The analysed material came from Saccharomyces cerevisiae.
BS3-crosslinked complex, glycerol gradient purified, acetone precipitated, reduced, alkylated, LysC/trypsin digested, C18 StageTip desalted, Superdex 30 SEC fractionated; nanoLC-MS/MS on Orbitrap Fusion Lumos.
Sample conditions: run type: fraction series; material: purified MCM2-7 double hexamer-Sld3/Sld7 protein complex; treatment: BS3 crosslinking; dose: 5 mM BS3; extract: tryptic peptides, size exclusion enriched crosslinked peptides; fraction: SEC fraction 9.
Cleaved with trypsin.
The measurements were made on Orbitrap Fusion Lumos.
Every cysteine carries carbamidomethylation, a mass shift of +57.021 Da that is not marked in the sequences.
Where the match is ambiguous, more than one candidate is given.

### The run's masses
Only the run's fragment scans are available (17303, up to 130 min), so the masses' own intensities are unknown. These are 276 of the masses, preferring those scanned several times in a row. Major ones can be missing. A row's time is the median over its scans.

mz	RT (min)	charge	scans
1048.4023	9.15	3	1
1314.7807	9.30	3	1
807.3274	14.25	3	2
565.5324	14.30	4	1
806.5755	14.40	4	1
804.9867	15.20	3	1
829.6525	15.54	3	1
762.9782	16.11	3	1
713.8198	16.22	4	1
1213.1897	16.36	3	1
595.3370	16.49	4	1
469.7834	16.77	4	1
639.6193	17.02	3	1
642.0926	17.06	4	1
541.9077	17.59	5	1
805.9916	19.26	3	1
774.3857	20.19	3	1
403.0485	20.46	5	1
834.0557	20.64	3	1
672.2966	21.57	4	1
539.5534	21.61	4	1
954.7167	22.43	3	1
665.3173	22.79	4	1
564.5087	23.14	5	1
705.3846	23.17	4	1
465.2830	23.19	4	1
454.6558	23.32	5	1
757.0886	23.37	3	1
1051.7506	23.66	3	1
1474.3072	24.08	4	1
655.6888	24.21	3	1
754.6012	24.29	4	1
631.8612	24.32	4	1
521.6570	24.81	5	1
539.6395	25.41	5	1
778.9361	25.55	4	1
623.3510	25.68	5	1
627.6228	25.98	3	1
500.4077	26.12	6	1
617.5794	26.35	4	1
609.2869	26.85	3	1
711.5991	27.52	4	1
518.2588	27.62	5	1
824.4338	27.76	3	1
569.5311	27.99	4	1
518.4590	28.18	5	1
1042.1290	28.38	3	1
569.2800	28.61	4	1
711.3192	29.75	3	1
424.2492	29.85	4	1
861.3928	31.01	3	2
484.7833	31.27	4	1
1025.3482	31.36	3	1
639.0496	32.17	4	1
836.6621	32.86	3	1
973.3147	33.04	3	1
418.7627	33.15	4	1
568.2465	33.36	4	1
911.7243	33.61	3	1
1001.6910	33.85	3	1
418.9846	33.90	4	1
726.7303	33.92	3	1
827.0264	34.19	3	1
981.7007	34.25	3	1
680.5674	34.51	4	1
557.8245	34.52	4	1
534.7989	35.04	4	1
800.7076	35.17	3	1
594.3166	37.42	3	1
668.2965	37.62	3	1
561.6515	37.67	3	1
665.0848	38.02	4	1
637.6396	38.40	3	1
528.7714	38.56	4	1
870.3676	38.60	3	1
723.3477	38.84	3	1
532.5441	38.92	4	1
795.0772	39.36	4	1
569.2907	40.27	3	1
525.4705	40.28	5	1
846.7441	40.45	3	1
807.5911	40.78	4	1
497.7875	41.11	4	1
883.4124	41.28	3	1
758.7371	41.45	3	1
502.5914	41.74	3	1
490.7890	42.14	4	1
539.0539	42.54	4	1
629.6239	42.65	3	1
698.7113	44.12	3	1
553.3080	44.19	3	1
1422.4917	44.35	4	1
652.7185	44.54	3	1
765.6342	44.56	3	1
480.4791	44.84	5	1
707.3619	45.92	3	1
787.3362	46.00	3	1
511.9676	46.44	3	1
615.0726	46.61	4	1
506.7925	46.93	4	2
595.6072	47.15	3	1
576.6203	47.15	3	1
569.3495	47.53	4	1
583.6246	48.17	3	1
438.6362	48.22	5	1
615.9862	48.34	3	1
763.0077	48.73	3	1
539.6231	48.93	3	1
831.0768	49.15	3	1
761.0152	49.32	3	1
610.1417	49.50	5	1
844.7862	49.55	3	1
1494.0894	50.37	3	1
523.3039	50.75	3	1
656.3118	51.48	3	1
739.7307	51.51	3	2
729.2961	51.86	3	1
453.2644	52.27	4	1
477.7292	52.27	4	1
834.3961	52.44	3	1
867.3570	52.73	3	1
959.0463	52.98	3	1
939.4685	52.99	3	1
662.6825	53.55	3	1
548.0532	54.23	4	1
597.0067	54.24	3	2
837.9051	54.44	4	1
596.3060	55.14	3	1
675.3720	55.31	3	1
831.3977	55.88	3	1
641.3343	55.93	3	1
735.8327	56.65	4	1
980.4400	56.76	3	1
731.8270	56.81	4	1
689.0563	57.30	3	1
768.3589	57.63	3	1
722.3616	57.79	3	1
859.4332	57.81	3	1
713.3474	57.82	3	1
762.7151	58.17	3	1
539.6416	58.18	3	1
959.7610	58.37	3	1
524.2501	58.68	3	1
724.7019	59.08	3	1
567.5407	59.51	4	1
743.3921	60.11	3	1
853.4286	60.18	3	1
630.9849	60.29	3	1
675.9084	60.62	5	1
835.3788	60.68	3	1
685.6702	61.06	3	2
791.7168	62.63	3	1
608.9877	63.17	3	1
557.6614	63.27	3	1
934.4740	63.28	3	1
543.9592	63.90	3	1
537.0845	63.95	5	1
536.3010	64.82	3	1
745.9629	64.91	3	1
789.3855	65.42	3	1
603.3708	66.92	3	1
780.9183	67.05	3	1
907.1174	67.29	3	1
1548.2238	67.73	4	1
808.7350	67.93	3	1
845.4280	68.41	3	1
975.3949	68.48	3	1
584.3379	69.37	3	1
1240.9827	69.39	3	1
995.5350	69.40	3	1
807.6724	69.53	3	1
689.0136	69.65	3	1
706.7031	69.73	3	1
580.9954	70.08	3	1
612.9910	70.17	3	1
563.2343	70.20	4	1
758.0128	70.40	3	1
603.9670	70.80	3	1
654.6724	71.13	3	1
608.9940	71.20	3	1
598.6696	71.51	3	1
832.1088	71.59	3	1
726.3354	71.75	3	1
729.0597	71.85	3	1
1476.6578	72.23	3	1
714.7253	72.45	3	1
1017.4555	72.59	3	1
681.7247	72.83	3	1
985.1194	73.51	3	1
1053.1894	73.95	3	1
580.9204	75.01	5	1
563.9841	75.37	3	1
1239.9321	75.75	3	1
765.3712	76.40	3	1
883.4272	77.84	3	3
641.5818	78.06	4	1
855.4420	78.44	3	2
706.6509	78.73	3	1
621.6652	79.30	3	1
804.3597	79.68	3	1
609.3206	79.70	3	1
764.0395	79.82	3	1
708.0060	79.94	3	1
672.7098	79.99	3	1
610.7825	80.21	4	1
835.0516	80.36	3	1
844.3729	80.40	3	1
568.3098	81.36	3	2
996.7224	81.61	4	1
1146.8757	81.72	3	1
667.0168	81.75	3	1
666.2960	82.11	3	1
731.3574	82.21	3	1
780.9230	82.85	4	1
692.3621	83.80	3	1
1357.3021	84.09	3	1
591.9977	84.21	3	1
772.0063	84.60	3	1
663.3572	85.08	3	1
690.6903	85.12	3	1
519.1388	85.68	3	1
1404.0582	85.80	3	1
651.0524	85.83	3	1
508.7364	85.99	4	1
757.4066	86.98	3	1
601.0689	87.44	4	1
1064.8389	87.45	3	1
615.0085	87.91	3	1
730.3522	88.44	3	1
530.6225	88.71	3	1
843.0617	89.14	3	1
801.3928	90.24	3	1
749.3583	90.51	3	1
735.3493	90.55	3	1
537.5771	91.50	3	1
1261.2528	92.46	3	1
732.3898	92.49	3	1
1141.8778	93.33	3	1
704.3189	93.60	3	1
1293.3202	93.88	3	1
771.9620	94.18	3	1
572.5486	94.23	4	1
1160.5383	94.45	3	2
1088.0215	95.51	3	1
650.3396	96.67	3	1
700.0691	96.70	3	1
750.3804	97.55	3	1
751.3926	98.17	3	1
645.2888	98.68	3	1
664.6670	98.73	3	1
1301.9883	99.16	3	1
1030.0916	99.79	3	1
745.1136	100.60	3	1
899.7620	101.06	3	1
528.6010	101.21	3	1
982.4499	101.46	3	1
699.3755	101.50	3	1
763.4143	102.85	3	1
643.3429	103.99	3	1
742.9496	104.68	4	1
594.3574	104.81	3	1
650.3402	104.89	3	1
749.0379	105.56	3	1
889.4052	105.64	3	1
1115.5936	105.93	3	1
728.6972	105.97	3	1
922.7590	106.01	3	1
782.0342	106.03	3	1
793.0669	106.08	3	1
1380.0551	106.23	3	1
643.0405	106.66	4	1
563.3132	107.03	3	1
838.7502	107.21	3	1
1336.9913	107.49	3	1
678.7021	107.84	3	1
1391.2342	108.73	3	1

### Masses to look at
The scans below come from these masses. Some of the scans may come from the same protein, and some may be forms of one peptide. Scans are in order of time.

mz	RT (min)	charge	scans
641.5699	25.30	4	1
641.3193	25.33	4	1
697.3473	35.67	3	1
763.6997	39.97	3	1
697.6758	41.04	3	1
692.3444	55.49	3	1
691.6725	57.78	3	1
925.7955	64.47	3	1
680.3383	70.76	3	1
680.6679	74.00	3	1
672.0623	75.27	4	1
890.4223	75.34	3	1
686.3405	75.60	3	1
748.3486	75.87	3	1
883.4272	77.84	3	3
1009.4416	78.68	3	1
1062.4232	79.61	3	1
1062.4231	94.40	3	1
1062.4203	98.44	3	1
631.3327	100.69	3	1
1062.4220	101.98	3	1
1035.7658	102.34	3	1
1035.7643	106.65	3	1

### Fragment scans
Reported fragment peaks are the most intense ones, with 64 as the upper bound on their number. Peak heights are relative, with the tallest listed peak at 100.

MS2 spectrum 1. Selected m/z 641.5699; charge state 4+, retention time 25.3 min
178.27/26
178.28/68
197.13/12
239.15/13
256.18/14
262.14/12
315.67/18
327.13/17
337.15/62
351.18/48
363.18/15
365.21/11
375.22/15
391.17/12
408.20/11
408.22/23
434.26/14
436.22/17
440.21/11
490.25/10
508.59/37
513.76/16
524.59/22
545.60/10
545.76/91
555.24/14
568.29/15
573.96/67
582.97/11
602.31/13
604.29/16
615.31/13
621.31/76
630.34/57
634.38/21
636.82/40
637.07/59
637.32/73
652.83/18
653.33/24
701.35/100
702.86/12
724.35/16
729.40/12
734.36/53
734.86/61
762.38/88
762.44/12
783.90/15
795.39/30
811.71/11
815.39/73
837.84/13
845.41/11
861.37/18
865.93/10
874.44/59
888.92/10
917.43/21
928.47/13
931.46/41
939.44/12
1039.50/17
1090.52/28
Match: VRPYNVGSCKGMRELNPNDIDK via the M+1 peak - firm, 99%
Assignments: 262.14 = y2 +DK | 375.22 = y3 +I | 490.25 = y4 +D | 604.29 = y5 +N | 701.35 = y6 +P | 351.18 = y6++ | 815.39 = y7 +N | 408.20 = y7++ | 928.47 = y8 +L | 845.41 = y14++ | 888.92 = y15++ +S | 917.43 = y16++ +G | 256.18 = b2 +VR | 630.34 = b5 +PYN | 315.67 = b5++ | 729.40 = b6 +V | 365.21 = b6++ | 545.60 = b14+++ | 874.44 = b15++ +L | 931.46 = b16++ +N | 621.31 = b16+++ | 1039.50 = y9-H2O | 239.15 = b2-NH3 | 865.93 = b15-NH3++ | 636.82 = precursor-H2O++++ | 637.07 = precursor-NH3++++ | 327.13 = int. PND | 440.21 = int. PNDI | 555.24 = int. PNDID | 637.32 = precursor-NH3++++ isotope

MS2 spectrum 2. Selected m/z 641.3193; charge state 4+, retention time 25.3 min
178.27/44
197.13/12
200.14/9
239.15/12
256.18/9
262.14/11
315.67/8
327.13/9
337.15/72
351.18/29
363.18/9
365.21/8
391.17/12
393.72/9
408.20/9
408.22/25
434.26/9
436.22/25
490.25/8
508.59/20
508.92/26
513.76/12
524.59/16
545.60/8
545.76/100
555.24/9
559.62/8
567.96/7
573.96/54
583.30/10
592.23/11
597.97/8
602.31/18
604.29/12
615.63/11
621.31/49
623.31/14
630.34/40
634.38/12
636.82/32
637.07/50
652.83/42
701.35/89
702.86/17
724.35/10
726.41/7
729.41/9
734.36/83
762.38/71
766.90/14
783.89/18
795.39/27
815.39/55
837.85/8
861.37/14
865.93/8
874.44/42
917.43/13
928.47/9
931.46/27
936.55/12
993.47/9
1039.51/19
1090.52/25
Match: VRPYNVGSCKGMRELNPNDIDK - good, 90%
Assignments: 262.14 = y2 +DK | 490.25 = y4 +DI | 604.29 = y5 +N | 701.35 = y6 +P | 351.18 = y6++ | 815.39 = y7 +N | 408.20 = y7++ | 928.47 = y8 +L | 917.43 = y16++ | 256.18 = b2 +VR | 630.34 = b5 +PYN | 315.67 = b5++ | 729.41 = b6 +V | 365.21 = b6++ | 393.72 = b7++ +G | 545.60 = b14+++ | 874.44 = b15++ +L | 583.30 = b15+++ | 931.46 = b16++ +N | 621.31 = b16+++ | 1039.51 = y9-H2O | 239.15 = b2-NH3 | 865.93 = b15-NH3++ | 636.82 = precursor-H2O++++ | 637.07 = precursor-NH3++++ | 327.13 = int. PND | 555.24 = int. PNDID

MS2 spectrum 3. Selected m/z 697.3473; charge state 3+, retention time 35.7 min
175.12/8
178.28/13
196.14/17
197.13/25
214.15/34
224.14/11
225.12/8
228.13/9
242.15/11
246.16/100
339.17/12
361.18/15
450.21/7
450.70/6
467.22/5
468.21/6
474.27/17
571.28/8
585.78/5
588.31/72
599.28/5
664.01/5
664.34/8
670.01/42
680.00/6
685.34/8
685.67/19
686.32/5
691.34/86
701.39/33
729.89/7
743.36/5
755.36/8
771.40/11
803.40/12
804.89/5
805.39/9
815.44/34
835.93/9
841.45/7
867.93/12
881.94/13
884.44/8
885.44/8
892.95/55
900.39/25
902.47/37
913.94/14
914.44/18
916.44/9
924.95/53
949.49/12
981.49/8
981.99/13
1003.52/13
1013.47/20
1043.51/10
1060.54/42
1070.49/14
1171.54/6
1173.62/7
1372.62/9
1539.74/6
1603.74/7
Match: QLNEM[Oxidation]RELGTSNLNLDAR - firm, 99%
Assignments: 175.12 = y1 +R | 246.16 = y2 +A | 361.18 = y3 +D | 474.27 = y4 +L | 588.31 = y5 +N | 701.39 = y6 +L | 815.44 = y7 +N | 902.47 = y8 +S | 1003.52 = y9 +T | 1060.54 = y10 +G | 1173.62 = y11 +L | 729.89 = y13++ +RE | 803.40 = y14++ +M[Oxidation] | 867.93 = y15++ +E | 924.95 = y16++ +N | 981.49 = y17++ +L | 242.15 = b2 +QL | 571.28 = y5-NH3 | 885.44 = y8-NH3 | 1043.51 = y10-NH3 | 771.40 = y14-CH4SO++ | 835.93 = y15-CH4SO++ | 892.95 = y16-CH4SO++ | 916.44 = y16-NH3++ | 949.49 = y17-CH4SO++ | 224.14 = b2-H2O | 225.12 = b2-NH3 | 339.17 = b3-NH3 | 467.22 = b4-H2O | 468.21 = b4-NH3 | 900.39 = b7-NH3 | 450.21 = b7-H2O++ | 450.70 = b7-NH3++ | 1013.47 = b8-NH3 | 1070.49 = b9-NH3 | 1171.54 = b10-NH3 | 585.78 = b10-H2O++ | 1372.62 = b12-NH3 | 686.32 = b12-H2O++ | 743.36 = b13-NH3++ | 913.94 = b16-H2O++ | 214.15 = a2 | 691.34 = precursor-H2O+++ | 228.13 = int. LN | 914.44 = b16-H2O++ isotope | 981.99 = y17++ isotope

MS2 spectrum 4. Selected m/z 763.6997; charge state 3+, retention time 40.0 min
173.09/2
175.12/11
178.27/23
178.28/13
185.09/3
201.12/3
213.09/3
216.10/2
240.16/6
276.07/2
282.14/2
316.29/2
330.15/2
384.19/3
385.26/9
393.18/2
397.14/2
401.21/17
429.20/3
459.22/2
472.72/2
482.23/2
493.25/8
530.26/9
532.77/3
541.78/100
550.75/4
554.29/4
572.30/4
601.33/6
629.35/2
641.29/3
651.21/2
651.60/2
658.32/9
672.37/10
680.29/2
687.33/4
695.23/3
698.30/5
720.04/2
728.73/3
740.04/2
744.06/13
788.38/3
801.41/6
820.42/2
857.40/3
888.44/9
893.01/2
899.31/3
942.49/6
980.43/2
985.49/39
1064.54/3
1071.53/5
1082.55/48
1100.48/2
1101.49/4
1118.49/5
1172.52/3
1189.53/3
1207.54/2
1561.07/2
Match: SGVNTLDTSSSSAPPSEASEPLR - firm, 99%
Assignments: 175.12 = y1 +R | 385.26 = y3 +PL | 601.33 = y5 +SE | 672.37 = y6 +A | 801.41 = y7 +E | 888.44 = y8 +S | 985.49 = y9 +P | 493.25 = y9++ | 1082.55 = y10 +P | 541.78 = y10++ | 459.22 = b5 | 572.30 = b6 +L | 687.33 = b7 +D | 788.38 = b8 +T | 1207.54 = b13 | 1064.54 = y10-H2O | 532.77 = y10-H2O++ | 554.29 = b6-H2O | 857.40 = b9-H2O | 1118.49 = b12-H2O | 1189.53 = b13-H2O | 185.09 = int. PS | 216.10 = int. NT | 282.14 = int. PPS | 482.23 = int. PPSEA

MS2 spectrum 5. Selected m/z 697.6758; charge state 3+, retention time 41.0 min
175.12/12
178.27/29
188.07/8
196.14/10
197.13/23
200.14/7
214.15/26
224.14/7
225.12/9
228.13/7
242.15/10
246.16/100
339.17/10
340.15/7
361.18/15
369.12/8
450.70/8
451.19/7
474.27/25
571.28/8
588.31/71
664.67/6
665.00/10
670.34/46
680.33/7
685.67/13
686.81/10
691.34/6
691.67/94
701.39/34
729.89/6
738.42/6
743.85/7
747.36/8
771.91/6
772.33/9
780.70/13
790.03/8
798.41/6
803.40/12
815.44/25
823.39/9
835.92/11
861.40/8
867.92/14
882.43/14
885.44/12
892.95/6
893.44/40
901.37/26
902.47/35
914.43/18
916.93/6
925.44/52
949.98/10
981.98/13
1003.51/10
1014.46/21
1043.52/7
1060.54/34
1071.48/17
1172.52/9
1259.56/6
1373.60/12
Compared with scan 3, this peptide measures about 0.99 Da heavier. Recurring here: scan 3's y6, y7, y8, y9, y10, y13++, y14++ and y15++. Moved by the same mass, divided by the ion's charge: that scan's y16++ to 925.44, y17++ to 981.98.
Match: QLN[Deamidated]EM[Oxidation]RELGTSNLNLDAR - firm, 99%
Assignments: 175.12 = y1 +R | 246.16 = y2 +A | 361.18 = y3 +D | 474.27 = y4 +L | 588.31 = y5 +N | 701.39 = y6 +L | 815.44 = y7 +N | 902.47 = y8 +S | 1003.51 = y9 +T | 1060.54 = y10 +G | 729.89 = y13++ +REL | 803.40 = y14++ +M[Oxidation] | 867.92 = y15++ +E | 925.44 = y16++ +N[Deamidated] | 981.98 = y17++ +L | 242.15 = b2 +QL | 571.28 = y5-NH3 | 798.41 = y7-NH3 | 885.44 = y8-NH3 | 1043.52 = y10-NH3 | 835.92 = y15-CH4SO++ | 893.44 = y16-CH4SO++ | 916.93 = y16-NH3++ | 949.98 = y17-CH4SO++ | 224.14 = b2-H2O | 225.12 = b2-NH3 | 339.17 = b3-H2O | 340.15 = b3-NH3 | 772.33 = b6-NH3 | 901.37 = b7-NH3 | 450.70 = b7-H2O++ | 451.19 = b7-NH3++ | 1014.46 = b8-NH3 | 1071.48 = b9-NH3 | 1172.52 = b10-NH3 | 1259.56 = b11-NH3 | 1373.60 = b12-NH3 | 686.81 = b12-H2O++ | 743.85 = b13-NH3++ | 914.43 = b16-H2O++ | 214.15 = a2 | 691.67 = precursor-H2O+++ | 200.14 = int. NL-CO | 228.13 = int. NL

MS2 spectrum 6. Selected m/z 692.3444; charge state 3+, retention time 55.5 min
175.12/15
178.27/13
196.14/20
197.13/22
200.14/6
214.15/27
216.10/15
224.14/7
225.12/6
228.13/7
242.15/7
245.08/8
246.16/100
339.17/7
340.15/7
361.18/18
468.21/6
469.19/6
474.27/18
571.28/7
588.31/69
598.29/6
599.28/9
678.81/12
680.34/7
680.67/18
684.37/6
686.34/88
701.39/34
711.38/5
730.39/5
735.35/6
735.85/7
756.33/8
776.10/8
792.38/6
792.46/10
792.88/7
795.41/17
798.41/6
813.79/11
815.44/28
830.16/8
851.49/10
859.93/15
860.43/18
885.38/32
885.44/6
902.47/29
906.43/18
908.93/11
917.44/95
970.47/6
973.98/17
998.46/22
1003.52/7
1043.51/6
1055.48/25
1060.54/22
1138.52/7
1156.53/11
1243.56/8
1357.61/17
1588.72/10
Compared with scan 5, the neutral mass is about 15.99 Da lighter. Shared peaks include scan 5's y3, y4, y5, y6, y7, y8, y9 and y10. Moved by the same mass, divided by the ion's charge: scan 5's y14++ to 795.41, y15++ to 859.93, y16++ to 917.44, y17++ to 973.98.
Match: QLN[Deamidated]EMRELGTSNLNLDAR - firm, 99%
Assignments: 175.12 = y1 +R | 246.16 = y2 +A | 361.18 = y3 +D | 474.27 = y4 +L | 588.31 = y5 +N | 701.39 = y6 +L | 815.44 = y7 +N | 902.47 = y8 +S | 1003.52 = y9 +T | 1060.54 = y10 +G | 795.41 = y14++ | 859.93 = y15++ +E | 917.44 = y16++ +N[Deamidated] | 973.98 = y17++ +L | 242.15 = b2 +QL | 571.28 = y5-NH3 | 684.37 = y6-NH3 | 798.41 = y7-NH3 | 885.44 = y8-NH3 | 1043.51 = y10-NH3 | 908.93 = y16-NH3++ | 224.14 = b2-H2O | 225.12 = b2-NH3 | 339.17 = b3-H2O | 340.15 = b3-NH3 | 468.21 = b4-H2O | 469.19 = b4-NH3 | 756.33 = b6-NH3 | 885.38 = b7-NH3 | 998.46 = b8-NH3 | 1055.48 = b9-NH3 | 1156.53 = b10-NH3 | 1243.56 = b11-NH3 | 1357.61 = b12-NH3 | 678.81 = b12-H2O++ | 735.35 = b13-H2O++ | 735.85 = b13-NH3++ | 792.38 = b14-H2O++ | 906.43 = b16-H2O++ | 214.15 = a2 | 686.34 = precursor-H2O+++ | 200.14 = int. NL-CO | 228.13 = int. NL | 245.08 = int. N[Deamidated]E | 792.88 = b14-H2O++ isotope | 860.43 = y15++ isotope

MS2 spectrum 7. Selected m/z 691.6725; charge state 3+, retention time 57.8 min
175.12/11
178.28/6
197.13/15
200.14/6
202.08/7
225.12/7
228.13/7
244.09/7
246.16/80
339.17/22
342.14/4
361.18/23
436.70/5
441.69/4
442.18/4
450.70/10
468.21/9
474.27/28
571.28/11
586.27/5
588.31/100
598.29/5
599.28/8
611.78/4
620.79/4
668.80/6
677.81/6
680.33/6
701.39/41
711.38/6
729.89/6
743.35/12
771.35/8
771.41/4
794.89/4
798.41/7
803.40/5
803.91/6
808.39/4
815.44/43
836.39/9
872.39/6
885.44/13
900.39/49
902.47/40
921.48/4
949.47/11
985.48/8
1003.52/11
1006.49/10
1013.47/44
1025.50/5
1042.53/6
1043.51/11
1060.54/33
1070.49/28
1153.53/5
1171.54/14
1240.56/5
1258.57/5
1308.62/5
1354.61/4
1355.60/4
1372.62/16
Relative to scan 3, the neutral mass is about 17.02 Da lighter. Shared peaks include scan 3's y5, y6, y7, y8, y9, y10, y13++ and y14++. Moved by the same mass: scan 3's b2 to 225.12.
Match: [Gln->pyro-Glu]-QLNEM[Oxidation]RELGTSNLNLDAR - firm, 99%
Assignments: 175.12 = y1 +R | 246.16 = y2 +A | 361.18 = y3 +D | 474.27 = y4 +L | 588.31 = y5 +N | 701.39 = y6 +L | 815.44 = y7 +N | 902.47 = y8 +S | 1003.52 = y9 +T | 1060.54 = y10 +G | 729.89 = y13++ +REL | 803.40 = y14++ +M[Oxidation] | 225.12 = b2 +[Gln->pyro-Glu]-QL | 339.17 = b3 +N | 468.21 = b4 +E | 771.35 = b6 +M[Oxidation]R | 900.39 = b7 +E | 450.70 = b7++ | 1013.47 = b8 +L | 1070.49 = b9 +G | 1171.54 = b10 +T | 586.27 = b10++ | 1258.57 = b11 +S | 1372.62 = b12 +N | 743.35 = b13++ +L | 571.28 = y5-NH3 | 798.41 = y7-NH3 | 885.44 = y8-NH3 | 1042.53 = y10-H2O | 1043.51 = y10-NH3 | 771.41 = y14-CH4SO++ | 794.89 = y14-NH3++ | 836.39 = b7-CH4SO | 441.69 = b7-H2O++ | 442.18 = b7-NH3++ | 949.47 = b8-CH4SO | 1006.49 = b9-CH4SO | 1153.53 = b10-H2O | 1240.56 = b11-H2O | 620.79 = b11-H2O++ | 1308.62 = b12-CH4SO | 1354.61 = b12-H2O | 1355.60 = b12-NH3 | 677.81 = b12-H2O++ | 197.13 = a2 | 872.39 = a7 | 985.48 = a8 | 200.14 = int. LN-CO | 202.08 = int. SN | 228.13 = int. LN | 244.09 = int. NE | 803.91 = y14++ isotope

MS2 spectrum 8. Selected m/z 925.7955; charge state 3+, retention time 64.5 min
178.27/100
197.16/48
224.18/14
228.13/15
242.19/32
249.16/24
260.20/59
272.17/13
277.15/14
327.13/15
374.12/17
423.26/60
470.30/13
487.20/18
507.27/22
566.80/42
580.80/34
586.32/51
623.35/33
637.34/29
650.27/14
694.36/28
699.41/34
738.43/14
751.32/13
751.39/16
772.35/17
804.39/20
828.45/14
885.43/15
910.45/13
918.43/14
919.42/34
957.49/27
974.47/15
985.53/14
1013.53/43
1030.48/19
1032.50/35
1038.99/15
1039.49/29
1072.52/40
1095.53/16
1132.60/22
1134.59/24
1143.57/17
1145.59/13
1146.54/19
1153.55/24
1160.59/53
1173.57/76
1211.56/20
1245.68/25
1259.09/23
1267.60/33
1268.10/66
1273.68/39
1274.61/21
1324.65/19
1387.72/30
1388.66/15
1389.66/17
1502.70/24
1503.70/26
Match: KILDEREEFINNTTDEELYYIK - firm, 99%
Assignments: 260.20 = y2 +IK | 423.26 = y3 +Y | 586.32 = y4 +Y | 699.41 = y5 +L | 828.45 = y6 +E | 957.49 = y7 +E | 1072.52 = y8 +D | 1173.57 = y9 +T | 1274.61 = y10 +T | 1388.66 = y11 +N | 1502.70 = y12 +N | 1153.55 = y18++ | 1267.60 = y20++ +LD | 242.19 = b2 +KI | 470.30 = b4 +LD | 1013.53 = b8 | 507.27 = b8++ | 1160.59 = b9 +F | 580.80 = b9++ | 1273.68 = b10 +I | 637.34 = b10++ | 1387.72 = b11 +N | 694.36 = b11++ | 751.39 = b12++ +N | 974.47 = b16++ | 1038.99 = b17++ +E | 1095.53 = b18++ +L | 1259.09 = y20-NH3++ | 224.18 = b2-H2O | 1143.57 = b9-NH3 | 1030.48 = b17-NH3++ | 985.53 = a8 | 1132.60 = a9 | 1245.68 = a10 | 228.13 = int. IN | 249.16 = int. LY-CO | 277.15 = int. LY | 327.13 = int. YY | 374.12 = int. DEE | 487.20 = int. DEEL | 1039.49 = b17++ isotope | 1268.10 = y20++ isotope | 1389.66 = y11 isotope | 1503.70 = y12 isotope

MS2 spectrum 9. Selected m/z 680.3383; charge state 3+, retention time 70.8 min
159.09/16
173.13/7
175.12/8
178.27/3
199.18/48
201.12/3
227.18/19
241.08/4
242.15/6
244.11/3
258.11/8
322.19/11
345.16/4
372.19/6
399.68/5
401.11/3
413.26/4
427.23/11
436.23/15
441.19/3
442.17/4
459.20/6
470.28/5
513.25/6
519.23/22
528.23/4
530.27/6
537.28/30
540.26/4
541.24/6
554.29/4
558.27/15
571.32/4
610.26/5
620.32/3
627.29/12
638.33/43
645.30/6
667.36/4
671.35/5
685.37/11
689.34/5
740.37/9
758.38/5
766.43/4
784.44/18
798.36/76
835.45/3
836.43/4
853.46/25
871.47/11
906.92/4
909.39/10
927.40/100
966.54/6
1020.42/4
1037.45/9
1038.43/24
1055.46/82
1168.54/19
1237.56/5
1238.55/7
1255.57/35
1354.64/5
Match: IIWGTNVSIQECTTNFR - firm, 99%
Assignments: 175.12 = y1 +R | 322.19 = y2 +F | 436.23 = y3 +N | 537.28 = y4 +T | 638.33 = y5 +T | 798.36 = y6 +C | 399.68 = y6++ | 927.40 = y7 +E | 1055.46 = y8 +Q | 528.23 = y8++ | 1168.54 = y9 +I | 1255.57 = y10 +S | 1354.64 = y11 +V | 906.92 = y15++ | 227.18 = b2 +II | 413.26 = b3 +W | 470.28 = b4 +G | 571.32 = b5 +T | 685.37 = b6 +N | 784.44 = b7 +V | 871.47 = b8 +S | 620.32 = y5-H2O | 909.39 = y7-H2O | 1037.45 = y8-H2O | 1038.43 = y8-NH3 | 519.23 = y8-H2O++ | 1237.56 = y10-H2O | 1238.55 = y10-NH3 | 667.36 = b6-H2O | 766.43 = b7-H2O | 853.46 = b8-H2O | 966.54 = b9-H2O | 199.18 = a2 | 173.13 = int. SI-CO | 201.12 = int. SI | 242.15 = int. IQ | 244.11 = int. WG | 258.11 = int. QE | 345.16 = int. WGT | 372.19 = int. GTNV | 459.20 = int. WGTN | 159.09 = imm W

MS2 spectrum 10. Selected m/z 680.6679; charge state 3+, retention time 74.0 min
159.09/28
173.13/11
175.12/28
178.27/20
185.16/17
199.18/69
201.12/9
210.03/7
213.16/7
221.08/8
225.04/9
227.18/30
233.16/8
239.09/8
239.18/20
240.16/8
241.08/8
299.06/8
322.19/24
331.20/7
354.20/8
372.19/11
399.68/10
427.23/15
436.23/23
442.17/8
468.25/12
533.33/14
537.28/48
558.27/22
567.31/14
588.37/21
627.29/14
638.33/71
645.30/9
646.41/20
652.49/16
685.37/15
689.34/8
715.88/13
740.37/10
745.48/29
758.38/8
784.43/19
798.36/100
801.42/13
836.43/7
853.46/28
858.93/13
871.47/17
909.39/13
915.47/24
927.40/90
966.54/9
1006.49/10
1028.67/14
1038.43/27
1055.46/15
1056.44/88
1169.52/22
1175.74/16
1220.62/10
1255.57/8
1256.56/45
Relative to scan 9, this peptide measures about 0.99 Da heavier. Shared peaks include scan 9's y1, y2, y3, y4, y5, y6, y6++ and y7. Moved by the same mass: scan 9's y8 to 1056.44, y9 to 1169.52, y10 to 1256.56.
Match: IIWGTNVSIQ[Deamidated]ECTTNFR - firm, 99%
Assignments: 175.12 = y1 +R | 322.19 = y2 +F | 436.23 = y3 +N | 537.28 = y4 +T | 638.33 = y5 +T | 798.36 = y6 +C | 399.68 = y6++ | 927.40 = y7 +E | 1056.44 = y8 +Q[Deamidated] | 1169.52 = y9 +I | 1256.56 = y10 +S | 227.18 = b2 +II | 685.37 = b6 | 784.43 = b7 +V | 871.47 = b8 +S | 909.39 = y7-H2O | 1038.43 = y8-H2O | 853.46 = b8-H2O | 966.54 = b9-H2O | 199.18 = a2 | 173.13 = int. SI-CO | 201.12 = int. SI | 372.19 = int. GTNV | 159.09 = imm W

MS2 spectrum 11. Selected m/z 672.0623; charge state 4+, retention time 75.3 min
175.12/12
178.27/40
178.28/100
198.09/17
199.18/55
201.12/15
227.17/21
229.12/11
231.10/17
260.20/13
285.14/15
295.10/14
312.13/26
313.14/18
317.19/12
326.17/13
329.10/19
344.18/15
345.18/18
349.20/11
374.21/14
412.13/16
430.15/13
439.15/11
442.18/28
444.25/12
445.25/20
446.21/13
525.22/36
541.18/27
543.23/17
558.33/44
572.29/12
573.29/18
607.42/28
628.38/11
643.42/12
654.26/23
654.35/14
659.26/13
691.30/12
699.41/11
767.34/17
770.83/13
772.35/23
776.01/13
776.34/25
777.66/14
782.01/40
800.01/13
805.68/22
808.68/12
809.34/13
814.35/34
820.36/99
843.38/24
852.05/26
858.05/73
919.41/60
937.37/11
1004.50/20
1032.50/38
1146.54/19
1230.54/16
Match: ILDEREEFINNTTDEELYYIK plus a calcium ion in place of two protons (+37.947 Da), site not determined - tentative, 40% or anything else - tentative, 60%
Assignments: 260.20 = y2 +IK | 699.41 = y5 +LYY | 770.83 = y12++ | 782.01 = y18+++ | 820.36 = y19+++ +D | 858.05 = y20+++ +L | 227.17 = b2 +IL | 1032.50 = b8 | 573.29 = b9++ +I | 199.18 = a2 | 1004.50 = a8

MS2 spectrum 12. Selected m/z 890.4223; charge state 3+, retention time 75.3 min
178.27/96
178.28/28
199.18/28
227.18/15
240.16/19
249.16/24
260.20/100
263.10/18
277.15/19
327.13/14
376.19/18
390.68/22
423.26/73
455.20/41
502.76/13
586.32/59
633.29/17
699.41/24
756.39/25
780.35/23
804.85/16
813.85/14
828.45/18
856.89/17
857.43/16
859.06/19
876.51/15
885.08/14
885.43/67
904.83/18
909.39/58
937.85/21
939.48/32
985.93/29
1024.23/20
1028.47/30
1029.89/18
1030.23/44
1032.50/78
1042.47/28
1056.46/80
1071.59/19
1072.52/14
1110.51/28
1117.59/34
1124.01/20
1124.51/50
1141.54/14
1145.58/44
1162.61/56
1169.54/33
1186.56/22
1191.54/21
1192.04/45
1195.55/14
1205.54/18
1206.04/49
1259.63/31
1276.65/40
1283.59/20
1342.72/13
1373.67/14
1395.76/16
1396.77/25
Compared with scan 8, the neutral mass is about 106.12 Da lighter. The peaks in common include that scan's y2, y3, y4, y5 and y6. Moved by the same mass, divided by the ion's charge: that scan's b17++ to 985.93 (b16++ here), b18++ to 1042.47 (b17++ here).
Match: ILDEREEFINNTTDEELYYIK and a sodium ion in place of a proton (+21.982 Da), position not fixed by the fragments - good, 90%
Assignments: 260.20 = y2 +IK | 423.26 = y3 +Y | 586.32 = y4 +Y | 699.41 = y5 +L | 828.45 = y6 +E | 1195.55 = y9 +TD[Cation:Na]E | 227.18 = b2 +IL | 756.39 = b6 | 885.43 = b7 +E | 1032.50 = b8 +F | 1145.58 = b9 +I | 1259.63 = b10 +N | 1373.67 = b11 +N | 856.89 = b14++ +TTD[Cation:Na] | 985.93 = b16++ +EE | 1042.47 = b17++ +L | 1124.01 = b18++ +Y | 1205.54 = b19++ +Y | 939.48 = y7-H2O | 199.18 = a2 | 857.43 = a7 | 1117.59 = a9 | 1124.51 = b18++ isotope | 1206.04 = b19++ isotope

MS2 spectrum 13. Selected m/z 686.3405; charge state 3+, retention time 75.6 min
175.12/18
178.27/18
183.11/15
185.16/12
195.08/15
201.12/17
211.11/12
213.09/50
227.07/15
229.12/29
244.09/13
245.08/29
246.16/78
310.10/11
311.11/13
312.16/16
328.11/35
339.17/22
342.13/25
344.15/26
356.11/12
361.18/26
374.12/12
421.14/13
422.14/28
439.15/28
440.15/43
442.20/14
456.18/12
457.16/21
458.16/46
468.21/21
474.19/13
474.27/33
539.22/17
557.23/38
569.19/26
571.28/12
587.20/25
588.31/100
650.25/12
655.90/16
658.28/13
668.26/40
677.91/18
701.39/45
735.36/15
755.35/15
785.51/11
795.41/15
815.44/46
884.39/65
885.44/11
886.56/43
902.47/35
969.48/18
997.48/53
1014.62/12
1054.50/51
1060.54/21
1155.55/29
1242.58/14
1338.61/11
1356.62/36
Against scan 7, the neutral mass is about 16.00 Da lighter. The peaks in common include scan 7's y2, y3, y4, y5, y6, y7, y8 and y10. Shifted by that mass: scan 7's b6 to 755.35, b7 to 884.39, b8 to 997.48, b9 to 1054.50, b10 to 1155.55.
Match: [Gln->pyro-Glu]-QLNEMRELGTSNLNLDAR - firm, 99%
Assignments: 175.12 = y1 +R | 246.16 = y2 +A | 361.18 = y3 +D | 474.27 = y4 +L | 588.31 = y5 +N | 701.39 = y6 +L | 815.44 = y7 +N | 902.47 = y8 +S | 1060.54 = y10 +GT | 795.41 = y14++ | 339.17 = b3 +[Gln->pyro-Glu]-QLN | 468.21 = b4 +E | 755.35 = b6 +MR | 884.39 = b7 +E | 997.48 = b8 +L | 1054.50 = b9 +G | 1155.55 = b10 +T | 1242.58 = b11 +S | 1356.62 = b12 +N | 735.36 = b13++ +L | 571.28 = y5-NH3 | 885.44 = y8-NH3 | 1338.61 = b12-H2O | 969.48 = a8 | 201.12 = int. LD-CO | 229.12 = int. LD | 244.09 = int. NE

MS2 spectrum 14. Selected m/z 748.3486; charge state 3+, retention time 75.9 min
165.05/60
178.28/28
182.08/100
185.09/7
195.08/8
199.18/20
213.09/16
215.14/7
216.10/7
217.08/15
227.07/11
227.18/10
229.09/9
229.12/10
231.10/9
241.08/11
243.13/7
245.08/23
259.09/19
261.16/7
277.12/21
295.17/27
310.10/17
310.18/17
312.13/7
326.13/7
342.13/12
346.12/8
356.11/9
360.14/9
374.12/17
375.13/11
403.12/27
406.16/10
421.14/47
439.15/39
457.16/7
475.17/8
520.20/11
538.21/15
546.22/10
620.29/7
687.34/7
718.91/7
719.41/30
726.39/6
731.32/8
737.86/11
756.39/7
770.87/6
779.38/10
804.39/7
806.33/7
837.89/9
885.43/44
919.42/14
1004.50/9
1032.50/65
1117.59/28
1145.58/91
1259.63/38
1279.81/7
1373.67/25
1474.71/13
Relative to scan 12, this peptide measures about 426.22 Da lighter. Recurring here: that scan's b2, b6, b7, b8, b9, b10 and b11.
Match: ILDEREEFINNTTDEELY - firm, 99%
Assignments: 182.08 = y1 +Y | 295.17 = y2 +L | 227.18 = b2 +IL | 756.39 = b6 | 885.43 = b7 +E | 1032.50 = b8 +F | 1145.58 = b9 +I | 1259.63 = b10 +N | 1373.67 = b11 +N | 687.34 = b11++ | 1474.71 = b12 +T | 737.86 = b12++ | 779.38 = b13-H2O++ | 199.18 = a2 | 1004.50 = a8 | 1117.59 = a9 | 346.12 = int. TDE | 356.11 = int. DEE-H2O | 374.12 = int. DEE | 406.16 = int. EEF | 475.17 = int. TDEE

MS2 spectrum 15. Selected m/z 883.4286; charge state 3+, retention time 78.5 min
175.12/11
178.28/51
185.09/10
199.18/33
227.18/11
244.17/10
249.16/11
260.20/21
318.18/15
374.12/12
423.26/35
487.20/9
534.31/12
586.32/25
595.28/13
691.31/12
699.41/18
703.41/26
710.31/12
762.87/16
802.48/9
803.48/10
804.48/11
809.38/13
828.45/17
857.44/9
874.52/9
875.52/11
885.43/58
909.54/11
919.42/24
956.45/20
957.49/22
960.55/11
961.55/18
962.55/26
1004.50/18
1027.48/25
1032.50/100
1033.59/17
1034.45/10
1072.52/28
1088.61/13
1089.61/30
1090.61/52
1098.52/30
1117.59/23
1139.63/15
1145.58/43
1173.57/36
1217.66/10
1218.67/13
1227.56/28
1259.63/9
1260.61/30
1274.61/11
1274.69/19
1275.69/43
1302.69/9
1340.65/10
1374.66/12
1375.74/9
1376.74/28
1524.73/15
Match: ILDEREEFINNTTDEELYYIK via the M+1 peak - tentative, 45% or ILDEREEFINN[Deamidated]TTDEELYYIK - speculative, 25% or ILDEREEFIN[Deamidated]NTTDEELYYIK - speculative, 20%
Assignments for the first candidate: 260.20 = y2 +IK | 423.26 = y3 +Y | 586.32 = y4 +Y | 699.41 = y5 +L | 828.45 = y6 +E | 957.49 = y7 +E | 1072.52 = y8 +D | 1173.57 = y9 +T | 1274.61 = y10 +T | 227.18 = b2 +IL | 885.43 = b7 | 1032.50 = b8 +F | 1145.58 = b9 +I | 1259.63 = b10 +N | 199.18 = a2 | 857.44 = a7 | 1004.50 = a8 | 1117.59 = a9 | 374.12 = int. DEE | 487.20 = int. DEEL

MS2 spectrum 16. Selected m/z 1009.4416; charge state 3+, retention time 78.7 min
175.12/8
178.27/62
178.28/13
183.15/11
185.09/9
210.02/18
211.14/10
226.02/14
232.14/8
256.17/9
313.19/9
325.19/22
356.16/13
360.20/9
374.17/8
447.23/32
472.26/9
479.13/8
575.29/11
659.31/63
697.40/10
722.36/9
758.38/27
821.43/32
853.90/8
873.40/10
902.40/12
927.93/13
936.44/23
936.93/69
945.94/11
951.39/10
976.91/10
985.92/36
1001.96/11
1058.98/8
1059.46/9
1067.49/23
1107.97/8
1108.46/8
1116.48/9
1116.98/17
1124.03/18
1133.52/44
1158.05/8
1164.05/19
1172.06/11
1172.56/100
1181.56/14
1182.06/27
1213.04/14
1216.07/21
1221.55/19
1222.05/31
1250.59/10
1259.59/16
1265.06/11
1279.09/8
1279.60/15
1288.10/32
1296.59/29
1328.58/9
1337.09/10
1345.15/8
Match: AAIGSSPLNFPS[Phospho]S[Phospho]SQRQN[Deamidated]SDVFQSQGR - tentative, 40% or AAIGSSPLNFPS[Phospho]S[Phospho]SQRQ[Deamidated]NSDVFQSQGR - speculative, 25% or AAIGSSPLNFPS[Phospho]S[Phospho]SQ[Deamidated]RQNSDVFQSQGR - speculative, 20%
Assignments for the first candidate: 175.12 = y1 +R | 232.14 = y2 +G | 360.20 = y3 +Q | 447.23 = y4 +S | 575.29 = y5 +Q | 722.36 = y6 +F | 821.43 = y7 +V | 936.44 = y8 +D | 256.17 = b3 +AAI | 313.19 = b4 +G | 853.90 = y15-H3PO4++ | 985.92 = y17-H3PO4++ | 1059.46 = y18-H3PO4++ | 1116.48 = y19-H3PO4++ | 1221.55 = y21-H3PO4++ | 1265.06 = y22-H3PO4++ | 1337.09 = y24-H3PO4++ | 325.19 = int. PLN | 472.26 = int. PLNF | 1116.98 = y19-H3PO4++ isotope | 1222.05 = y21-H3PO4++ isotope

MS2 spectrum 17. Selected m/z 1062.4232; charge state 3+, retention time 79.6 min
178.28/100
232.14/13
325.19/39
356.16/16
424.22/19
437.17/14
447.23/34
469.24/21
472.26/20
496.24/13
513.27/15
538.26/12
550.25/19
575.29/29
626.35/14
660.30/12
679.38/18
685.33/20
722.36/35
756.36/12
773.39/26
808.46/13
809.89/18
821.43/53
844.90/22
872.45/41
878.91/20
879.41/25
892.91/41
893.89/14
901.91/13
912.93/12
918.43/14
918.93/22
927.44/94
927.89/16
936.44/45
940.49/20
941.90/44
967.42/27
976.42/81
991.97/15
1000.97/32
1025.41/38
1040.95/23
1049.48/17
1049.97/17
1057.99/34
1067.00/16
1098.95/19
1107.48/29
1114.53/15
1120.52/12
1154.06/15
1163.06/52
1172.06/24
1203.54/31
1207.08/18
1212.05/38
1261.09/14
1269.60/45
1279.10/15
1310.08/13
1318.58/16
Match: AAIGSS[Phospho]PLNFPS[Phospho]S[Phospho]S[Phospho]QRQNSDVFQSQGR - speculative, 30% or AAIGSS[Phospho]PLNFPS[Phospho]S[Phospho]SQRQNS[Phospho]DVFQSQGR - speculative, 20% or AAIGS[Phospho]SPLNFPS[Phospho]S[Phospho]S[Phospho]QRQNSDVFQSQGR - speculative, 15% or AAIGS[Phospho]SPLNFPS[Phospho]S[Phospho]SQRQNS[Phospho]DVFQSQGR - speculative, 10% or anything else - speculative, 25%
Too few site-determining ions to place the modification firmly.
Assignments for the first candidate: 232.14 = y2 +GR | 447.23 = y4 +SQ | 575.29 = y5 +Q | 722.36 = y6 +F | 821.43 = y7 +V | 809.89 = y14-H3PO4++ | 1025.41 = y17-H3PO4++ | 1098.95 = y18-H3PO4++ | 469.24 = b6-H3PO4 | 679.38 = b8-H3PO4 | 940.49 = b10-H3PO4 | 325.19 = int. PLN | 472.26 = int. PLNF

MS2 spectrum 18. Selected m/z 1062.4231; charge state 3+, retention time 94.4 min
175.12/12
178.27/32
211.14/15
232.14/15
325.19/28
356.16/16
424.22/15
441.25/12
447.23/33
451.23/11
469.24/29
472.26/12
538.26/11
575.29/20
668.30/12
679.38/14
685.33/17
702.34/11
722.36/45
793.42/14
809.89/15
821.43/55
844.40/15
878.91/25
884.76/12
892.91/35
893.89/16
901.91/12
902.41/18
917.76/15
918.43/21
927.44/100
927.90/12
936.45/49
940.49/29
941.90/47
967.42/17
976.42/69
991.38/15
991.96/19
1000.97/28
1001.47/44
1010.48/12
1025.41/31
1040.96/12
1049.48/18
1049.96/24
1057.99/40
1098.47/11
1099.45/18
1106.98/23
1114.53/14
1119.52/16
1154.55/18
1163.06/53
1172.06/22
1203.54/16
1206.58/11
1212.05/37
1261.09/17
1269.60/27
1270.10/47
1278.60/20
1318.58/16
Match: AAIGSS[Phospho]PLNFPS[Phospho]S[Phospho]SQRQNS[Phospho]DVFQSQGR - tentative, 55% or AAIGS[Phospho]SPLNFPS[Phospho]S[Phospho]SQRQNS[Phospho]DVFQSQGR - speculative, 30% or anything else - speculative, 15%
Too few site-determining ions to place the modification firmly.
Assignments for the first candidate: 175.12 = y1 +R | 232.14 = y2 +G | 447.23 = y4 +SQ | 575.29 = y5 +Q | 722.36 = y6 +F | 821.43 = y7 +V | 936.45 = y8 +D | 1119.52 = y10-H3PO4 | 702.34 = y12-H3PO4++ | 809.89 = y14-H3PO4++ | 1025.41 = y17-H3PO4++ | 469.24 = b6-H3PO4 | 679.38 = b8-H3PO4 | 793.42 = b9-H3PO4 | 940.49 = b10-H3PO4 | 325.19 = int. PLN | 472.26 = int. PLNF

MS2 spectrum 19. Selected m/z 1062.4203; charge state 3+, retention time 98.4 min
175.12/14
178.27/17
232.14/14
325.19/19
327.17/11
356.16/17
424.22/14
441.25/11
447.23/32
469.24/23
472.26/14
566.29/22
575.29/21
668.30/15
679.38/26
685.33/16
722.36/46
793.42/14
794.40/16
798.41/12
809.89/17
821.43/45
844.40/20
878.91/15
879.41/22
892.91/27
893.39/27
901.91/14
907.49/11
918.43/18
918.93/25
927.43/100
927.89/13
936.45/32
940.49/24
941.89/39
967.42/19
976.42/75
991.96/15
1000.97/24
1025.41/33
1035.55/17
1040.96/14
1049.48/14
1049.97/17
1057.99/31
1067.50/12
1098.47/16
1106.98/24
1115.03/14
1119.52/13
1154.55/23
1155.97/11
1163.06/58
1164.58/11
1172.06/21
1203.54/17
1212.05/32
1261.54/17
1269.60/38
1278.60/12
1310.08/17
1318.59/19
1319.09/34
Match: AAIGSS[Phospho]PLNFPS[Phospho]S[Phospho]SQRQNS[Phospho]DVFQSQGR - tentative, 55% or AAIGS[Phospho]SPLNFPS[Phospho]S[Phospho]SQRQNS[Phospho]DVFQSQGR - speculative, 25% or AAIGSS[Phospho]PLNFPS[Phospho]SS[Phospho]QRQNS[Phospho]DVFQSQGR - speculative, 5% or AAIGSS[Phospho]PLNFPS[Phospho]S[Phospho]S[Phospho]QRQNSDVFQSQGR - speculative, 5%
Too few site-determining ions to place the modification firmly.
Assignments for the first candidate: 175.12 = y1 +R | 232.14 = y2 +G | 447.23 = y4 +SQ | 575.29 = y5 +Q | 722.36 = y6 +F | 821.43 = y7 +V | 936.45 = y8 +D | 1119.52 = y10-H3PO4 | 809.89 = y14-H3PO4++ | 893.39 = y15-H3PO4++ | 1025.41 = y17-H3PO4++ | 1155.97 = y19-H3PO4++ | 469.24 = b6-H3PO4 | 566.29 = b7-H3PO4 | 679.38 = b8-H3PO4 | 793.42 = b9-H3PO4 | 940.49 = b10-H3PO4 | 325.19 = int. PLN | 472.26 = int. PLNF

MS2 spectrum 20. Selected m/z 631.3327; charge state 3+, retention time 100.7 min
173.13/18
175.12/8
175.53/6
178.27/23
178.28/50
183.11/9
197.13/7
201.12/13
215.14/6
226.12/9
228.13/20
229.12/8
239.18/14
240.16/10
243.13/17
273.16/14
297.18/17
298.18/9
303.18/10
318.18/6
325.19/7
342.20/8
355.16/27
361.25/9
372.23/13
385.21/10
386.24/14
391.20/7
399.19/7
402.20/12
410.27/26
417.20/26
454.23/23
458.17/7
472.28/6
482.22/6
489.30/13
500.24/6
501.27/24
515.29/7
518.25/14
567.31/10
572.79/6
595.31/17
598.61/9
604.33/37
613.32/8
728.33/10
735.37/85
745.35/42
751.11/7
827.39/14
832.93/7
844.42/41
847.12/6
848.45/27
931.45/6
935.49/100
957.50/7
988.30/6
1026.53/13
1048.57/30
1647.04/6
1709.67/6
Match: LNYPQEVISIMDQTIK - firm, 99%
Assignments: 361.25 = y3 +TIK | 489.30 = y4 +Q | 604.33 = y5 +D | 735.37 = y6 +M | 848.45 = y7 +I | 935.49 = y8 +S | 1048.57 = y9 +I | 501.27 = y13+++ | 832.93 = y14++ +Y | 228.13 = b2 +LN | 391.20 = b3 +Y | 745.35 = b6 +PQE | 844.42 = b7 +V | 957.50 = b8 +I | 472.28 = y4-NH3 | 728.33 = b6-NH3 | 827.39 = b7-NH3 | 1026.53 = b9-H2O | 173.13 = int. IS-CO | 183.11 = int. IS-H2O | 197.13 = int. TI-H2O | 201.12 = int. IS | 215.14 = int. TI | 226.12 = int. PQ | 229.12 = int. EV | 342.20 = int. EVI | 355.16 = int. PQE | 454.23 = int. PQEV | 567.31 = int. PQEVI

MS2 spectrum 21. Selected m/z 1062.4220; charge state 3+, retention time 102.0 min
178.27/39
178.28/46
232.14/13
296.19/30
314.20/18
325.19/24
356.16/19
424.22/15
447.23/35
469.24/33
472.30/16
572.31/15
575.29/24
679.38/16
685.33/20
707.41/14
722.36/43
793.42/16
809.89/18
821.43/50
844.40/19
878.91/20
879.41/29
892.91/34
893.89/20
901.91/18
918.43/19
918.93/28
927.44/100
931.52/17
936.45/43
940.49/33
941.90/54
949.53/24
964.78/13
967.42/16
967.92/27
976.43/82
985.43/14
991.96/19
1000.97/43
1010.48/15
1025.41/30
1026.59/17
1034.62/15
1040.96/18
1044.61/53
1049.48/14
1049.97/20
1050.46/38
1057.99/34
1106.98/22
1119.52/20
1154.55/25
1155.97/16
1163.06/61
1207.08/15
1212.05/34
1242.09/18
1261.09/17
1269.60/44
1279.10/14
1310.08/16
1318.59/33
Match: AAIGSS[Phospho]PLNFPS[Phospho]S[Phospho]SQRQNS[Phospho]DVFQSQGR - tentative, 45% or AAIGS[Phospho]SPLNFPS[Phospho]S[Phospho]SQRQNS[Phospho]DVFQSQGR - speculative, 25% or AAIGSS[Phospho]PLNFPS[Phospho]S[Phospho]S[Phospho]QRQNSDVFQSQGR - speculative, 5% or anything else - speculative, 25%
Too few site-determining ions to place the modification firmly.
Assignments for the first candidate: 232.14 = y2 +GR | 447.23 = y4 +SQ | 575.29 = y5 +Q | 722.36 = y6 +F | 821.43 = y7 +V | 936.45 = y8 +D | 1119.52 = y10-H3PO4 | 809.89 = y14-H3PO4++ | 1025.41 = y17-H3PO4++ | 1155.97 = y19-H3PO4++ | 469.24 = b6-H3PO4 | 679.38 = b8-H3PO4 | 793.42 = b9-H3PO4 | 940.49 = b10-H3PO4 | 325.19 = int. PLN

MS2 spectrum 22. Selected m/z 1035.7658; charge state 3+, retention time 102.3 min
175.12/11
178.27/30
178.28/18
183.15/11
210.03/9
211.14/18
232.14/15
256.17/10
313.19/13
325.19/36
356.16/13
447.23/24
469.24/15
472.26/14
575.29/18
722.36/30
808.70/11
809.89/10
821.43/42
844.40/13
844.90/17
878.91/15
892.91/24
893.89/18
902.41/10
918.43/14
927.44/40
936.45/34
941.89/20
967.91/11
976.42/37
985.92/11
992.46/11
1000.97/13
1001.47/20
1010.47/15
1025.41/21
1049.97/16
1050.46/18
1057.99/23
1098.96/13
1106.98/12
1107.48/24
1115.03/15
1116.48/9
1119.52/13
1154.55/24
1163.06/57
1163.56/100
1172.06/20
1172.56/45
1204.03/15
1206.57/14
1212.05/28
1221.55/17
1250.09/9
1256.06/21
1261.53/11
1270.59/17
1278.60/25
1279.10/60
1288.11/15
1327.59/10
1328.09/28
Match: AAIGSSPLNFPS[Phospho]S[Phospho]SQRQNS[Phospho]DVFQSQGR - fair, 65% or AAIGSSPLNFPS[Phospho]S[Phospho]S[Phospho]QRQNSDVFQSQGR - speculative, 5% or AAIGSS[Phospho]PLNFPS[Phospho]SSQRQNS[Phospho]DVFQSQGR - speculative, 5% or AAIGSS[Phospho]PLNFPSS[Phospho]SQRQNS[Phospho]DVFQSQGR - speculative, 5% or anything else - speculative, 20%
Too few site-determining ions to place the modification firmly.
Assignments for the first candidate: 175.12 = y1 +R | 232.14 = y2 +G | 447.23 = y4 +SQ | 575.29 = y5 +Q | 722.36 = y6 +F | 821.43 = y7 +V | 936.45 = y8 +D | 256.17 = b3 +AAI | 313.19 = b4 +G | 1119.52 = y10-H3PO4 | 809.89 = y14-H3PO4++ | 1025.41 = y17-H3PO4++ | 1098.96 = y18-H3PO4++ | 469.24 = b6-H2O | 325.19 = int. PLN | 472.26 = int. PLNF

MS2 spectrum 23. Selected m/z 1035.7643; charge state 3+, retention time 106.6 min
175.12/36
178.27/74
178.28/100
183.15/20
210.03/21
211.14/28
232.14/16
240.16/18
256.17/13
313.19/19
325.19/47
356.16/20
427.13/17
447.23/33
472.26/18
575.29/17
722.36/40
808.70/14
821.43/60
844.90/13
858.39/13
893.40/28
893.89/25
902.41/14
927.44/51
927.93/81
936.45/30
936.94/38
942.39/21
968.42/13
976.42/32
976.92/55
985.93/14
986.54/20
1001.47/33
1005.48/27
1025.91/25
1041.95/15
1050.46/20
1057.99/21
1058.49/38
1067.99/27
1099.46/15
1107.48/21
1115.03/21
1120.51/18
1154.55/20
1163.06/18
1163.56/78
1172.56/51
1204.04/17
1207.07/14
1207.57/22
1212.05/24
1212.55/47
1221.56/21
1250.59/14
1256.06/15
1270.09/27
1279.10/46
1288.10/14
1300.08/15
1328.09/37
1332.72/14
Match: AAIGSS[Phospho]PLNFPS[Phospho]SSQRQNS[Phospho]DVFQSQGR - speculative, 25% or AAIGS[Phospho]S[Phospho]PLNFPSSSQRQNS[Phospho]DVFQSQGR - speculative, 15% or AAIGSS[Phospho]PLNFPSS[Phospho]SQRQNS[Phospho]DVFQSQGR - speculative, 5% or AAIGSS[Phospho]PLNFPSSS[Phospho]QRQNS[Phospho]DVFQSQGR - speculative, 5% or anything else - tentative, 50%
Too few site-determining ions to place the modification firmly.
Assignments for the first candidate: 175.12 = y1 +R | 232.14 = y2 +G | 447.23 = y4 +SQ | 575.29 = y5 +Q | 722.36 = y6 +F | 821.43 = y7 +V | 936.45 = y8 +D | 256.17 = b3 +AAI | 313.19 = b4 +G | 1005.48 = y9-H3PO4 | 1025.91 = y17-NH3++ | 325.19 = int. PLN | 472.26 = int. PLNF

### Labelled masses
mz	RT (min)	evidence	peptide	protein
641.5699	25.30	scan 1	VRPYNVGSCKGMRELNPNDIDK via the M+1 peak	MCM4
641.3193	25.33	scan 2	VRPYNVGSCKGMRELNPNDIDK	MCM4
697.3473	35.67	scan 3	QLNEM[Oxidation]RELGTSNLNLDAR	MCM4
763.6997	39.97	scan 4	SGVNTLDTSSSSAPPSEASEPLR	MCM4
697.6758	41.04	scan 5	QLN[Deamidated]EM[Oxidation]RELGTSNLNLDAR	MCM4
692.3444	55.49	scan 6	QLN[Deamidated]EMRELGTSNLNLDAR	MCM4
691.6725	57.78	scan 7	[Gln->pyro-Glu]-QLNEM[Oxidation]RELGTSNLNLDAR	MCM4
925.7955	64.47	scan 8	KILDEREEFINNTTDEELYYIK	MCM4
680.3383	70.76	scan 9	IIWGTNVSIQECTTNFR	MCM4
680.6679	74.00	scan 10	IIWGTNVSIQ[Deamidated]ECTTNFR	MCM4
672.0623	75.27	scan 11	ILDEREEFINNTTDEELYYIK + a calcium ion in place of two protons (+37.947 Da) (site open) (only a guess)	MCM4, if the peptide is right
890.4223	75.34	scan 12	ILDEREEFINNTTDEELYYIK + a sodium ion in place of a proton (+21.982 Da) (site open)	MCM4
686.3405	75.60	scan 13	[Gln->pyro-Glu]-QLNEMRELGTSNLNLDAR	MCM4
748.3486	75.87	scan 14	ILDEREEFINNTTDEELY	MCM4
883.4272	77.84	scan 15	ILDEREEFINNTTDEELYYIK via the M+1 peak (modification uncertain)	MCM4
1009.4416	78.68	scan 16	AAIGSSPLNFPS[Phospho]S[Phospho]SQRQN[Deamidated]SDVFQSQGR (uncertain)	MCM4
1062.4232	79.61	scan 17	AAIGSS[Phospho]PLNFPS[Phospho]S[Phospho]S[Phospho]QRQNSDVFQSQGR (site uncertain)	MCM4
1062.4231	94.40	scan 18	AAIGSS[Phospho]PLNFPS[Phospho]S[Phospho]SQRQNS[Phospho]DVFQSQGR (site uncertain)	MCM4
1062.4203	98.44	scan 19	AAIGSS[Phospho]PLNFPS[Phospho]S[Phospho]SQRQNS[Phospho]DVFQSQGR (site uncertain)	MCM4
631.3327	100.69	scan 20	LNYPQEVISIMDQTIK	MCM4
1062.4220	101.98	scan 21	AAIGSS[Phospho]PLNFPS[Phospho]S[Phospho]SQRQNS[Phospho]DVFQSQGR (only a guess)	MCM4, if the peptide is right
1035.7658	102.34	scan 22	AAIGSSPLNFPS[Phospho]S[Phospho]SQRQNS[Phospho]DVFQSQGR (site uncertain)	MCM4
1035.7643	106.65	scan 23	AAIGSS[Phospho]PLNFPS[Phospho]SSQRQNS[Phospho]DVFQSQGR (only a guess)	MCM4, if the peptide is right

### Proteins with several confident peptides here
- Scans 1, 2, 3, 4, 5, 6, 7, 8, 9, 10, 12, 13, 14, 15, 16, 17, 18, 19, 20 and 22: 9 peptides of DNA replication licensing factor MCM4 (MCM4, P30665). These scans cover residues 64-90, 156-195, 207-246, 262-277 and 303-324 of its 933 residues. Scans 11, 21 and 23 may belong here too.